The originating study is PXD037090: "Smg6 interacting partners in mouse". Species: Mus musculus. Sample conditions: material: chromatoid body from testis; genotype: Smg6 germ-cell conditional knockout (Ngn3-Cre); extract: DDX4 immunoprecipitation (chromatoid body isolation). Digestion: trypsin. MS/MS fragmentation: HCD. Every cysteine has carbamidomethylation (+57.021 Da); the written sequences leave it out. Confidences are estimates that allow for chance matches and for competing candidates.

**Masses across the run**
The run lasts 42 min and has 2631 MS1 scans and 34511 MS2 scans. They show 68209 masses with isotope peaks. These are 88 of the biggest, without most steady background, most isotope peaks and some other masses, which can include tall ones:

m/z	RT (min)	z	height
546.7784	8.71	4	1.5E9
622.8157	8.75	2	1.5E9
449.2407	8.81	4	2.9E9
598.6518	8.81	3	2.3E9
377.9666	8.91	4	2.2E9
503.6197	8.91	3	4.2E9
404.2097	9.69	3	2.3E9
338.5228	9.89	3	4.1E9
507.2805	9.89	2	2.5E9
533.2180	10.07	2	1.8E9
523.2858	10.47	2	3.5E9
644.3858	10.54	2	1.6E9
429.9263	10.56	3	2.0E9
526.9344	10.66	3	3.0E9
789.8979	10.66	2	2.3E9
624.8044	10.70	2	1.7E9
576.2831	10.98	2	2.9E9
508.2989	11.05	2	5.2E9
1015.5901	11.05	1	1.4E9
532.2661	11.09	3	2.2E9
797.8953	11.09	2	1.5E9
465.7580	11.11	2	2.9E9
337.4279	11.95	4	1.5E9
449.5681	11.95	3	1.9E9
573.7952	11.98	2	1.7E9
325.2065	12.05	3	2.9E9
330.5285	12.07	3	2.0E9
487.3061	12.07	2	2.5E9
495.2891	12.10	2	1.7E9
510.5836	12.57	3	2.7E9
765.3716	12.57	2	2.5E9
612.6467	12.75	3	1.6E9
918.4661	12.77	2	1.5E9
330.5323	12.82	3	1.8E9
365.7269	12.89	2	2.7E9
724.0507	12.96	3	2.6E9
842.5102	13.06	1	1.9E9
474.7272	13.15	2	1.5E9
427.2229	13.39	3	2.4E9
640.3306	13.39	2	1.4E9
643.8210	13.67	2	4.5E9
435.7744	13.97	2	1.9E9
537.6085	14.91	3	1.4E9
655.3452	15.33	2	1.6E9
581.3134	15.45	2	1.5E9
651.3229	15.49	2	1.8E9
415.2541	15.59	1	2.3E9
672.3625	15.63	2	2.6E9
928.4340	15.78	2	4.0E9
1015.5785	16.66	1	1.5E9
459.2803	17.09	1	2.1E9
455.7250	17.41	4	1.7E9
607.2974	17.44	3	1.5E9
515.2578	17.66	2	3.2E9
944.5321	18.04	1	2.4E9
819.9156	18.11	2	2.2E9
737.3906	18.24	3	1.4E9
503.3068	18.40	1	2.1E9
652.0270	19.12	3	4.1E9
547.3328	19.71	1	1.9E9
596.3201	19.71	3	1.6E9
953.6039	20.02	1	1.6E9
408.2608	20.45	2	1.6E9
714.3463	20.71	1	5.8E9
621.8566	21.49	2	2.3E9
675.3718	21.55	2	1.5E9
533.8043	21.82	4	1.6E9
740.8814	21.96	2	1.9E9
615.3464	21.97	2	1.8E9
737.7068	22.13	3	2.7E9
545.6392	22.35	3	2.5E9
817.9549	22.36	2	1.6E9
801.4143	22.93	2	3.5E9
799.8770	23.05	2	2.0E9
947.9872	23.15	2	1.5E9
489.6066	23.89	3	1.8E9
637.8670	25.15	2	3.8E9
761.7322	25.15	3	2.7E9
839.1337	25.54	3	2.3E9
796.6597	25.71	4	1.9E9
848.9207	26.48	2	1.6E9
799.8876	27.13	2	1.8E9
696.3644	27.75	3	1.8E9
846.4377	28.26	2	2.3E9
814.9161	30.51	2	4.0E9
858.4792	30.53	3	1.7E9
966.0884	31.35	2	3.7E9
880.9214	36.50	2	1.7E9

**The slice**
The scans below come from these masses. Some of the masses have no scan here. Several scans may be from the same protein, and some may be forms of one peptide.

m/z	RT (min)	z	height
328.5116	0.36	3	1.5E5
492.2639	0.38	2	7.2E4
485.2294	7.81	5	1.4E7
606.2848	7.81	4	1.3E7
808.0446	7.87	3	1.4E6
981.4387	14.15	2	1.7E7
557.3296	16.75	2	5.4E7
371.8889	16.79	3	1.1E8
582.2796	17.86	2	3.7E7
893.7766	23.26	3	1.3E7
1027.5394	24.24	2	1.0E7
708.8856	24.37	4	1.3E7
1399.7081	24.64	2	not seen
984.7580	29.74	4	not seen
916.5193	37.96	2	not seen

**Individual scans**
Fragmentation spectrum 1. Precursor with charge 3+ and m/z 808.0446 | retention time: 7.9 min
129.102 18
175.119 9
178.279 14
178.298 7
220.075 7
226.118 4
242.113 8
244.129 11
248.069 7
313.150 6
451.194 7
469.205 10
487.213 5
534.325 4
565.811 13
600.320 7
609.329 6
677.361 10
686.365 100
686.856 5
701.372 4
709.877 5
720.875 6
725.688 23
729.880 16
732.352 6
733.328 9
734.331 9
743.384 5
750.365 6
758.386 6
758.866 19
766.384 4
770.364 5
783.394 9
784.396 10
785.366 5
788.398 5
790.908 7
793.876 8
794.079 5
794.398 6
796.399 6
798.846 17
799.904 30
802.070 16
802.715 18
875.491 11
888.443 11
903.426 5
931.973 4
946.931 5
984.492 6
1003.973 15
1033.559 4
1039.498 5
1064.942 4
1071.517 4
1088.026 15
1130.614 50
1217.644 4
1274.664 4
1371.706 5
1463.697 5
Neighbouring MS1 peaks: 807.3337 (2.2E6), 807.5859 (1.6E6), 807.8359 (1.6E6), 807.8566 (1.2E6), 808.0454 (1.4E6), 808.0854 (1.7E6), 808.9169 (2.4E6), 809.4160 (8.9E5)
Fragment ions:
| m/z | ion |
|---|---|
| 175.12 | y_1 +R |
| 984.49 | y_10 |
| 1071.52 | y_11 +S |
| 1463.70 | y_15 |
| 732.35 | y_15^2 |
| 796.40 | y_16^2 +K |
| 888.44 | y_18^2 +PS |
| 1039.50 | y_22^2 |
| 1088.03 | y_23^2 +P |
| 725.69 | y_23^3 |
| 248.07 | b_2 +CS |
| 220.08 | a_2 |
Proposed sequence: CSPAGSSPSKPGHTSSSSGLHSPGR
ID confidence: good, 90%
Lower-ranked matches: none
Protein: Ankyrin repeat and LEM domain-containing protein 2 (Ankle2, Q6P1H6)

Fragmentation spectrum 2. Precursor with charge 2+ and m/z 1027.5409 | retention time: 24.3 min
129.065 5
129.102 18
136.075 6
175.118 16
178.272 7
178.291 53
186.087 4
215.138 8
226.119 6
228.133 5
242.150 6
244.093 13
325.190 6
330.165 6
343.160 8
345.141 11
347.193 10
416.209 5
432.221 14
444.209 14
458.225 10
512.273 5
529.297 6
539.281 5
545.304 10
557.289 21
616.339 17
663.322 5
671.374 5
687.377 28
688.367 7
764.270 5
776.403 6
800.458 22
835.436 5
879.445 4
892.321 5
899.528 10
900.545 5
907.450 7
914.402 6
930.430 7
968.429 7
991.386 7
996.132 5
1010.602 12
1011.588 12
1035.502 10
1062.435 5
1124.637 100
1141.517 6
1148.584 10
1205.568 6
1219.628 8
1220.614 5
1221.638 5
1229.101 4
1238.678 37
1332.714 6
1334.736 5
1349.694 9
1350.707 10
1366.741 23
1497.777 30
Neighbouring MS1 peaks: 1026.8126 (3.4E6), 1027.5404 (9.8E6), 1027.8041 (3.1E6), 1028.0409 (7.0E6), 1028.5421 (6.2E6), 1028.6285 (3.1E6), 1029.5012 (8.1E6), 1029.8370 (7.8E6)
Fragment ions:
| m/z | ion |
|---|---|
| 175.12 | y_1 +R |
| 432.22 | y_3 +QE |
| 545.30 | y_4 +L |
| 616.34 | y_5 +A |
| 687.38 | y_6 +A |
| 800.46 | y_7 +L |
| 899.53 | y_8 +V |
| 1124.64 | y_10 +PQ |
| 1238.68 | y_11 +N |
| 1366.74 | y_12 +Q |
| 1497.78 | y_13 +M |
| 215.14 | b_2 +LT |
| 330.17 | b_3 +D |
| 458.23 | b_4 +Q |
| 557.29 | b_5 +V |
| 930.43 | b_8 +MQN |
| 539.28 | b_5-H2O |
| 1349.69 | b_12-H2O |
| 529.30 | a_5 |
| 226.12 | int PQ |
| 228.13 | int QV |
| 242.15 | int LQ |
| 244.09 | int DQ |
| 343.16 | int DQV |
| 345.14 | int TDQ |
| 444.21 | int TDQV |
| 1350.71 | b_12-H2O 13C |
Proposed sequence: LTDQVMQNPQVLAALQER
ID confidence: firm, 99%
Lower-ranked matches: none
Protein: Nucleosome assembly protein 1-like 4 (Nap1l4, Q78ZA7)

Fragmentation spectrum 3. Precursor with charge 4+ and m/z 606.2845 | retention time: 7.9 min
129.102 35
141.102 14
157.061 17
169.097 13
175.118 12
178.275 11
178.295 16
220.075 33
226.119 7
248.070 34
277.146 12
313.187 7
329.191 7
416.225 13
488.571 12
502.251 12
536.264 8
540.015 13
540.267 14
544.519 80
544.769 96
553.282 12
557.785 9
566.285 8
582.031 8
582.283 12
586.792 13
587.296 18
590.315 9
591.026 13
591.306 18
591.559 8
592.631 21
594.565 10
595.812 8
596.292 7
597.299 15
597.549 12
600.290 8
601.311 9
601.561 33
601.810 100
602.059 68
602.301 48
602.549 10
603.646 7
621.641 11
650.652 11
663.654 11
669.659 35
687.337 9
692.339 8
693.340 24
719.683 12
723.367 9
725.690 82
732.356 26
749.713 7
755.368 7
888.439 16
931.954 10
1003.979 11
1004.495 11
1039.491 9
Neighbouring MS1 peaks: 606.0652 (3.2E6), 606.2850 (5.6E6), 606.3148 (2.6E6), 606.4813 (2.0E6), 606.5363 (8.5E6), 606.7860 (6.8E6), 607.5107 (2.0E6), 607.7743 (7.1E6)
The same neutral mass as scan 1, at another charge and at about the same time. The peaks in common include scan 1's b_2, y_1, y_15^2, y_18^2, y_22^2 and y_23^3.
Fragment ions:
| m/z | ion |
|---|---|
| 175.12 | y_1 +R |
| 329.19 | y_3 +PG |
| 416.23 | y_4 +S |
| 553.28 | y_5 +H |
| 277.15 | y_5^2 |
| 536.26 | y_11^2 |
| 586.79 | y_12^2 +T |
| 732.36 | y_15^2 +PGH |
| 488.57 | y_15^3 |
| 888.44 | y_18^2 +PSK |
| 592.63 | y_18^3 |
| 931.95 | y_19^2 +S |
| 621.64 | y_19^3 |
| 650.65 | y_20^3 +S |
| 1003.98 | y_21^2 +G |
| 669.66 | y_21^3 |
| 1039.49 | y_22^2 +A |
| 693.34 | y_22^3 |
| 725.69 | y_23^3 +P |
| 544.52 | y_23^4 |
| 248.07 | b_2 +CS |
| 220.08 | a_2 |
| 226.12 | int PAG |
| 313.19 | int PSK |
| 544.77 | y_23^4 13C |
| 587.30 | y_12^2 13C |
Proposed sequence: CSPAGSSPSKPGHTSSSSGLHSPGR
ID confidence: firm, 99%
Lower-ranked matches: none
Protein: Ankyrin repeat and LEM domain-containing protein 2 (Ankle2, Q6P1H6)

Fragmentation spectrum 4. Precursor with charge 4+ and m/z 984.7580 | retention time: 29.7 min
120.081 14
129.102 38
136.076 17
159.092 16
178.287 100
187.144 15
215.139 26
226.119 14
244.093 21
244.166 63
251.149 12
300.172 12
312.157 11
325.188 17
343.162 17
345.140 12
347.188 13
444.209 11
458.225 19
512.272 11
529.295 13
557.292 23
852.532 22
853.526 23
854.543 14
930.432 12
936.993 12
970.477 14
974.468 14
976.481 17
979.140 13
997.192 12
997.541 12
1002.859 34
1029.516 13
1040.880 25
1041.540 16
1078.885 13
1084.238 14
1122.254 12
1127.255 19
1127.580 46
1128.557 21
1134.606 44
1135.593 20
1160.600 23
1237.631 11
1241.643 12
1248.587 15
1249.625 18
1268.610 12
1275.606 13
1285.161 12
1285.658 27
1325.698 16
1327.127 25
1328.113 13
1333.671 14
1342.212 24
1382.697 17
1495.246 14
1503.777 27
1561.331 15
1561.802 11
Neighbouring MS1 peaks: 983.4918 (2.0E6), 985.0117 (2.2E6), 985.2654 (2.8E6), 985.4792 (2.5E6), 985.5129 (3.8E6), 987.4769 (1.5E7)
Compared with scan 2, the neutral mass is about 1881.94 Da heavier. Recurring here: that scan's b_2, b_4, b_5 and b_8.
Fragment ions:
| m/z | ion |
|---|---|
| 244.17 | y_2 +PK |
| 1134.61 | y_10 |
| 1249.63 | y_22^2 |
| 1285.16 | y_23^2 +A |
| 1503.78 | y_27^2 |
| 1002.86 | y_27^3 |
| 1040.88 | y_28^3 +N |
| 1127.26 | y_30^3 +MQ |
| 215.14 | b_2 +LT |
| 458.23 | b_4 +DQ |
| 557.29 | b_5 +V |
| 930.43 | b_8 +MQN |
| 129.10 | y_1-H2O |
| 312.16 | b_3-H2O |
| 187.14 | a_2 |
| 529.30 | a_5 |
| 325.19 | int PQV |
| 343.16 | int DQV |
| 345.14 | int TDQ |
| 444.21 | int TDQV |
| 136.08 | imm. Y |
| 1127.58 | y_30^3 13C |
| 1285.66 | y_23^2 13C |
Proposed sequence: LTDQVMQNPQVLAALQERLDNVSHTPSSYIETLPK
ID confidence: good, 90%
Lower-ranked matches: none
Protein: Nucleosome assembly protein 1-like 4 (Nap1l4, Q78ZA7)

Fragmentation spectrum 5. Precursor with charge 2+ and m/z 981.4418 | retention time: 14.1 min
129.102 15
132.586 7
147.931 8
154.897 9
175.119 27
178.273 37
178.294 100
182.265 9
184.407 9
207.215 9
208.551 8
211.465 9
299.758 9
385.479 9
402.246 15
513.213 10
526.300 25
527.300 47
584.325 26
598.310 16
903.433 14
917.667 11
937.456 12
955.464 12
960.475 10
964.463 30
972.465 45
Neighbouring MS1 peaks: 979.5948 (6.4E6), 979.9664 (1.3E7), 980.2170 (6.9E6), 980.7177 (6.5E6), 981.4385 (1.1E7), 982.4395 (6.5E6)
Fragment ions: no assignments
Proposed sequence: no peptide assigned

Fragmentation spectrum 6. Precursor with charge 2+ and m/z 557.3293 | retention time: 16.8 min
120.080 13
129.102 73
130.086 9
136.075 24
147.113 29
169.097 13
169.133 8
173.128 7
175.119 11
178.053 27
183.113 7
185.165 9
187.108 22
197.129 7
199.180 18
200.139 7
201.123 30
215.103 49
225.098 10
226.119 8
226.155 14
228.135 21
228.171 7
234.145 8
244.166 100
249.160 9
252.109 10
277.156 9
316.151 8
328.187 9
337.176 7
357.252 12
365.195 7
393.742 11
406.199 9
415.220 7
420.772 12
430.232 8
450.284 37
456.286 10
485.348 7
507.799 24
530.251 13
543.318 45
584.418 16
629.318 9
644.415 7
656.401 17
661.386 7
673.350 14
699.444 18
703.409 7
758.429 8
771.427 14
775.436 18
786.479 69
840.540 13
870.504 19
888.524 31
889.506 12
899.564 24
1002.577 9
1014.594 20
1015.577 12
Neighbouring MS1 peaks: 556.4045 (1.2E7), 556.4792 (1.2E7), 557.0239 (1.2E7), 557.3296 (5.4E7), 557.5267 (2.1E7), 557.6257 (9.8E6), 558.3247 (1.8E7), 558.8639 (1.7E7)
Fragment ions:
| m/z | ion |
|---|---|
| 147.11 | y_1 +K |
| 244.17 | y_2 +P |
| 357.25 | y_3 +I |
| 485.35 | y_4 +K |
| 584.42 | y_5 +V |
| 699.44 | y_6 +D |
| 786.48 | y_7 +S |
| 393.74 | y_7^2 |
| 899.56 | y_8 +I |
| 450.28 | y_8^2 |
| 1014.59 | y_9 +D |
| 507.80 | y_9^2 |
| 215.10 | b_2 +VD |
| 328.19 | b_3 +I |
| 415.22 | b_4 +S |
| 530.25 | b_5 +D |
| 629.32 | b_6 +V |
| 870.50 | b_8 +KI |
| 129.10 | y_1-H2O |
| 130.09 | y_1-NH3 |
| 226.16 | y_2-H2O |
| 187.11 | a_2 |
| 173.13 | int IS-CO |
| 183.11 | int IS-H2O |
| 201.12 | int IS |
| 228.17 | int VK |
| 316.15 | int DIS |
| 430.23 | int SDVK |
| 456.29 | int DVKI |
Proposed sequence: VDISDVKIPK
ID confidence: firm, 99%
Lower-ranked matches: none
Protein: Large ribosomal subunit protein eL6 (Rpl6, P47911)

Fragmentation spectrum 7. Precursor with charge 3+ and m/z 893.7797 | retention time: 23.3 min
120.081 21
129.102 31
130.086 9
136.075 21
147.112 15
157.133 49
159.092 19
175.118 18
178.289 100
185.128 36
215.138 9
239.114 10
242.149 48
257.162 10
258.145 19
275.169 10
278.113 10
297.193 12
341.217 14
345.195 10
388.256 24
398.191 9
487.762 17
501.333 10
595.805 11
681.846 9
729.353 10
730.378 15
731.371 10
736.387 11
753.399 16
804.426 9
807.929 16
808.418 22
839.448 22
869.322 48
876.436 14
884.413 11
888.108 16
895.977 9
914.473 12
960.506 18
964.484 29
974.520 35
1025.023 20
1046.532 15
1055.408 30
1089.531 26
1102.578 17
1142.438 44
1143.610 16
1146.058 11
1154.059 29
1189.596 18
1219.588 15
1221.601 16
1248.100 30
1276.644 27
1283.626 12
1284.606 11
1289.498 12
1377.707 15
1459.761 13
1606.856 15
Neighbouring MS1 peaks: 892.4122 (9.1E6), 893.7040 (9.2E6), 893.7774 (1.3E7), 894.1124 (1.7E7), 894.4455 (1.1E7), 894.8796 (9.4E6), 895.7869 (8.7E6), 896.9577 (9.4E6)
Fragment ions:
| m/z | ion |
|---|---|
| 147.11 | y_1 +K |
| 275.17 | y_2 +Q |
| 388.26 | y_3 +L |
| 501.33 | y_4 +L |
| 1143.61 | y_9 |
| 1459.76 | y_12 +STK |
| 730.38 | y_12^2 |
| 1606.86 | y_13 +F |
| 839.45 | y_14^2 +A |
| 895.98 | y_15^2 +L |
| 960.51 | y_16^2 +E |
| 1025.02 | y_17^2 +E |
| 1089.53 | y_18^2 +E |
| 1154.06 | y_19^2 +E |
| 1219.59 | y_20^2 +M |
| 1248.10 | y_21^2 +G |
| 1283.63 | y_22^2 +A |
| 185.13 | b_2 +LA |
| 242.15 | b_3 +G |
| 129.10 | y_1-H2O |
| 130.09 | y_1-NH3 |
| 257.16 | y_2-H2O |
| 258.15 | y_2-NH3 |
| 157.13 | a_2 |
| 888.11 | precursor-NH3^3 |
| 120.08 | imm. F |
Proposed sequence: LAGMEEEELAFSTKEEQQQLLQK
ID confidence: firm, 99%
Lower-ranked matches: none
Protein: General transcription and DNA repair factor IIH helicase/translocase subunit XPB (Ercc3, P49135)

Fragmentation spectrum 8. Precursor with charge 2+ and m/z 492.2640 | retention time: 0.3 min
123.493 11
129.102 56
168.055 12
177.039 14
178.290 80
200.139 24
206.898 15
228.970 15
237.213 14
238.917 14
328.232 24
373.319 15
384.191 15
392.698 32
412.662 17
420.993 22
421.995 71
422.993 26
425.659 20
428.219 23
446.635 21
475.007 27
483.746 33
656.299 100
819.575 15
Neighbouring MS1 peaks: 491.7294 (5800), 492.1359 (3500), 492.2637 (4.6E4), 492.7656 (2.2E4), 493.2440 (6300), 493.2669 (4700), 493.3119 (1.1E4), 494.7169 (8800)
Fragment ions:
| m/z | ion |
|---|---|
| 656.30 | y_5 |
| 392.70 | y_6^2 +K |
| 428.22 | y_7^2 +A |
| 200.14 | b_2 +KA |
| 328.23 | b_3 +K |
| 384.19 | y_6-NH3^2 |
| 483.75 | precursor-NH3^2 |
Proposed sequence: KAKPHCSR
ID confidence: good, 90%
Lower-ranked matches: none
Protein: Large ribosomal subunit protein eL6 (Rpl6, P47911)

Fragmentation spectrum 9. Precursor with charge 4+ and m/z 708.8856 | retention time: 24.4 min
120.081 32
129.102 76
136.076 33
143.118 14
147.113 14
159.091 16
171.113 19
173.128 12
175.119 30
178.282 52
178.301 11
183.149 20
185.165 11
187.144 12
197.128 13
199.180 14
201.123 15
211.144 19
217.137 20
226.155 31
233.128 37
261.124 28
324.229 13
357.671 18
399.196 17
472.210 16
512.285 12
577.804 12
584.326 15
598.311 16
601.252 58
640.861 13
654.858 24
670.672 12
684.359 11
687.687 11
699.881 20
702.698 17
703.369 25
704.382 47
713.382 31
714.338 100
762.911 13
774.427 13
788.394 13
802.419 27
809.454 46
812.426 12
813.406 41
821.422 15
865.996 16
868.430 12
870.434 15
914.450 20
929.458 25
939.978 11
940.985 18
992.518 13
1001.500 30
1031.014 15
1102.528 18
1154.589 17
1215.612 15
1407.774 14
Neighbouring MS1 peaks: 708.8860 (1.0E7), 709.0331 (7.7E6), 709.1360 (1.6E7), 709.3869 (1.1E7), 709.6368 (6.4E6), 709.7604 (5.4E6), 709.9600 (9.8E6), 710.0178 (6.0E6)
Fragment ions:
| m/z | ion |
|---|---|
| 175.12 | y_1 +R |
| 472.21 | y_3 +CH |
| 601.25 | y_4 +E |
| 714.34 | y_5 +I |
| 357.67 | y_5^2 |
| 813.41 | y_6 +V |
| 914.45 | y_7 +T |
| 1001.50 | y_8 +S |
| 1102.53 | y_9 +T |
| 1215.61 | y_10 +L |
| 713.38 | y_12^2 +PI |
| 762.91 | y_13^2 +V |
| 702.70 | y_18^3 |
| 774.43 | y_20^3 +SK |
| 171.11 | b_2 +VA |
| 399.20 | b_4 +NN |
| 512.29 | b_5 +I |
| 598.31 | b_11^2 |
| 654.86 | b_12^2 +I |
| 1407.77 | b_13 +V |
| 704.38 | b_13^2 |
| 809.45 | b_15^2 +PI |
| 866.00 | b_16^2 +L |
| 143.12 | a_2 |
| 173.13 | int IS-CO |
| 183.15 | int PI-CO |
| 197.13 | int VP |
| 201.12 | int IS |
| 211.14 | int PI |
| 324.23 | int PIL |
| 120.08 | imm. F |
Proposed sequence: VANNISKFPSHIVPILTSTVIECHR
ID confidence: firm, 99%
Lower-ranked matches: none
Protein: WD repeat-containing protein 19 (Wdr19, Q3UGF1)

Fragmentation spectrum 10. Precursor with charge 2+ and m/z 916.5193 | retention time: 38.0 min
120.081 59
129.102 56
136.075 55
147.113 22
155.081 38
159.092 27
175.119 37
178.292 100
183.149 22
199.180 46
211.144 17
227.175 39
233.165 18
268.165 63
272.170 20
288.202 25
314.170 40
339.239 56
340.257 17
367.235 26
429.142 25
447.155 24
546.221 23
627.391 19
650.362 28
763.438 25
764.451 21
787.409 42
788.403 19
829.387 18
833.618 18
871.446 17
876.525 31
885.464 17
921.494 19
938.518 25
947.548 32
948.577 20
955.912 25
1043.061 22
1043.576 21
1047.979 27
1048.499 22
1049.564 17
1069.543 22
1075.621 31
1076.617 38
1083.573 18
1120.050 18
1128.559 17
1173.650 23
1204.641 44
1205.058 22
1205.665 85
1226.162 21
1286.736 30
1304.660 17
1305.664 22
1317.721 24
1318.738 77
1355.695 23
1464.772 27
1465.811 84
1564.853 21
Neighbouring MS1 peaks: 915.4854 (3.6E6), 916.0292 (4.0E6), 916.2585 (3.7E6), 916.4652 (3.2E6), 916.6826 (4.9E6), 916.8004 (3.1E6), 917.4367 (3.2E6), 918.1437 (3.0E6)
Fragment ions:
| m/z | ion |
|---|---|
| 175.12 | y_1 +R |
| 288.20 | y_2 +L |
| 650.36 | y_5 +QYA |
| 763.44 | y_6 +I |
| 876.53 | y_7 +L |
| 1076.62 | y_9 +Q[+0.9840]A |
| 1205.67 | y_10 +E |
| 1318.74 | y_11 +L |
| 1465.81 | y_12 +F |
| 1564.85 | y_13 +V |
| 155.08 | b_2 +GP |
| 268.17 | b_3 +L |
| 367.24 | b_4 +V |
| 627.39 | b_6 +FL |
| 885.46 | b_8 +EQ[+0.9840] |
| 339.24 | a_4 |
| 314.17 | int Q[+0.9840]AL |
| 120.08 | imm. F |
| 136.08 | imm. Y |
Proposed sequence: GPLVFLEQ[+0.9840]ALIQYALR
ID confidence: firm, 98%
Lower-ranked matches: none
Protein: Serine--tRNA ligase, cytoplasmic (Sars1, P26638)

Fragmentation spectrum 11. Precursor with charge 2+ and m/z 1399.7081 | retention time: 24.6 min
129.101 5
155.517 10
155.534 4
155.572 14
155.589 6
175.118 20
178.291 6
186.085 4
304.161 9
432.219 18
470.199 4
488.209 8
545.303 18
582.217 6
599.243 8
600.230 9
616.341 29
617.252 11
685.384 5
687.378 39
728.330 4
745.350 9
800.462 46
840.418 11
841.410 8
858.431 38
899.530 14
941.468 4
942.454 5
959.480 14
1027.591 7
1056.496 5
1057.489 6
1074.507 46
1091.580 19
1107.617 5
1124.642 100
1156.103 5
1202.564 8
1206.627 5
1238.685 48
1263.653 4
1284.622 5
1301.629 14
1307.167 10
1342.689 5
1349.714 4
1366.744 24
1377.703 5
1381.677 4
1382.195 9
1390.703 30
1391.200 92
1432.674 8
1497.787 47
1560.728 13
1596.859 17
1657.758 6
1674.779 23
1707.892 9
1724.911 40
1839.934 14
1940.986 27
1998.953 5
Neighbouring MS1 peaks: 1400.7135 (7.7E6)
Relative to scan 2, this peptide measures about 744.33 Da heavier. Shared peaks include that scan's y_5, y_6, y_7, y_8, y_10, y_11, y_12 and y_13. Moved by the same mass: that scan's b_2 to 959.48 (b_9 here), b_3 to 1074.51 (b_10 here), b_4 to 1202.56 (b_11 here), b_5 to 1301.63 (b_12 here), b_8 to 1674.78 (b_15 here).
Fragment ions:
| m/z | ion |
|---|---|
| 175.12 | y_1 +R |
| 304.16 | y_2 +E |
| 432.22 | y_3 +Q |
| 545.30 | y_4 +L |
| 616.34 | y_5 +A |
| 687.38 | y_6 +A |
| 800.46 | y_7 +L |
| 899.53 | y_8 +V |
| 1027.59 | y_9 +Q |
| 1124.64 | y_10 +P |
| 1238.69 | y_11 +N |
| 1366.74 | y_12 +Q |
| 1497.79 | y_13 +M |
| 1596.86 | y_14 +V |
| 1724.91 | y_15 +Q |
| 1839.93 | y_16 +D |
| 1940.99 | y_17 +T |
| 1091.58 | y_19^2 +KL |
| 1156.10 | y_20^2 +E |
| 1206.63 | y_21^2 +T |
| 1263.65 | y_22^2 +N |
| 1307.17 | y_23^2 +S |
| 1342.69 | y_24^2 +A |
| 186.09 | b_2 +NA |
| 488.21 | b_5 +SNT |
| 617.25 | b_6 +E |
| 745.35 | b_7 +K |
| 858.43 | b_8 +L |
| 959.48 | b_9 +T |
| 1074.51 | b_10 +D |
| 1202.56 | b_11 +Q |
| 1301.63 | b_12 +V |
| 1432.67 | b_13 +M |
| 1560.73 | b_14 +Q |
| 1674.78 | b_15 +N |
| 1998.95 | b_18 +PQV |
| 1107.62 | y_10-NH3 |
| 1349.71 | y_12-NH3 |
| 1707.89 | y_15-NH3 |
| 470.20 | b_5-H2O |
| 599.24 | b_6-H2O |
| 600.23 | b_6-NH3 |
| 840.42 | b_8-H2O |
| 841.41 | b_8-NH3 |
| 941.47 | b_9-H2O |
| 942.45 | b_9-NH3 |
| 1056.50 | b_10-H2O |
| 1057.49 | b_10-NH3 |
| 1657.76 | b_15-NH3 |
| 1390.70 | precursor-H2O^2 |
| 1391.20 | precursor-NH3^2 |
Proposed sequence: NASNTEKLTDQVMQNPQVLAALQER
ID confidence: firm, 99%
Lower-ranked matches: none
Protein: Nucleosome assembly protein 1-like 4 (Nap1l4, Q78ZA7)

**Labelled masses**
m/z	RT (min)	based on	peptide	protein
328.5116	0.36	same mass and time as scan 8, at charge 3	KAKPHCSR	Rpl6
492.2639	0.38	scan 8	KAKPHCSR	Rpl6
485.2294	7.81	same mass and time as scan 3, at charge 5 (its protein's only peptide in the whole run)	CSPAGSSPSKPGHTSSSSGLHSPGR	Ankle2 (rests on one peptide)
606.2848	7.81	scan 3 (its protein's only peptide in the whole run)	CSPAGSSPSKPGHTSSSSGLHSPGR	Ankle2 (rests on one peptide)
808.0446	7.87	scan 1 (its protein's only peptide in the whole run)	CSPAGSSPSKPGHTSSSSGLHSPGR	Ankle2 (rests on one peptide)
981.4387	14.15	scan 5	unknown	-
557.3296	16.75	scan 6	VDISDVKIPK	Rpl6
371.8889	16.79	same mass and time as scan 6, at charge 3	VDISDVKIPK	Rpl6
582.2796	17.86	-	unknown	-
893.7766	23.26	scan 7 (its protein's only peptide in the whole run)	LAGMEEEELAFSTKEEQQQLLQK	Ercc3 (rests on one peptide)
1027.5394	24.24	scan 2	LTDQVMQNPQVLAALQER	Nap1l4
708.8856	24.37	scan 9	VANNISKFPSHIVPILTSTVIECHR	Wdr19
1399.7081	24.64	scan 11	NASNTEKLTDQVMQNPQVLAALQER	Nap1l4
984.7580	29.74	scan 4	LTDQVMQNPQVLAALQERLDNVSHTPSSYIETLPK	Nap1l4
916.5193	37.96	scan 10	GPLVFLEQ[+0.9840]ALIQYALR	Sars1

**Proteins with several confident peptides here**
- Scans 2, 4 and 11: 3 peptides of Nucleosome assembly protein 1-like 4 (Nap1l4, Q78ZA7). These scans cover residues 20-61 of its 375 residues.
- Scans 6 and 8: 2 peptides of Large ribosomal subunit protein eL6 (Rpl6, P47911). These scans cover residues 46-53 and 209-218 of its 296 residues.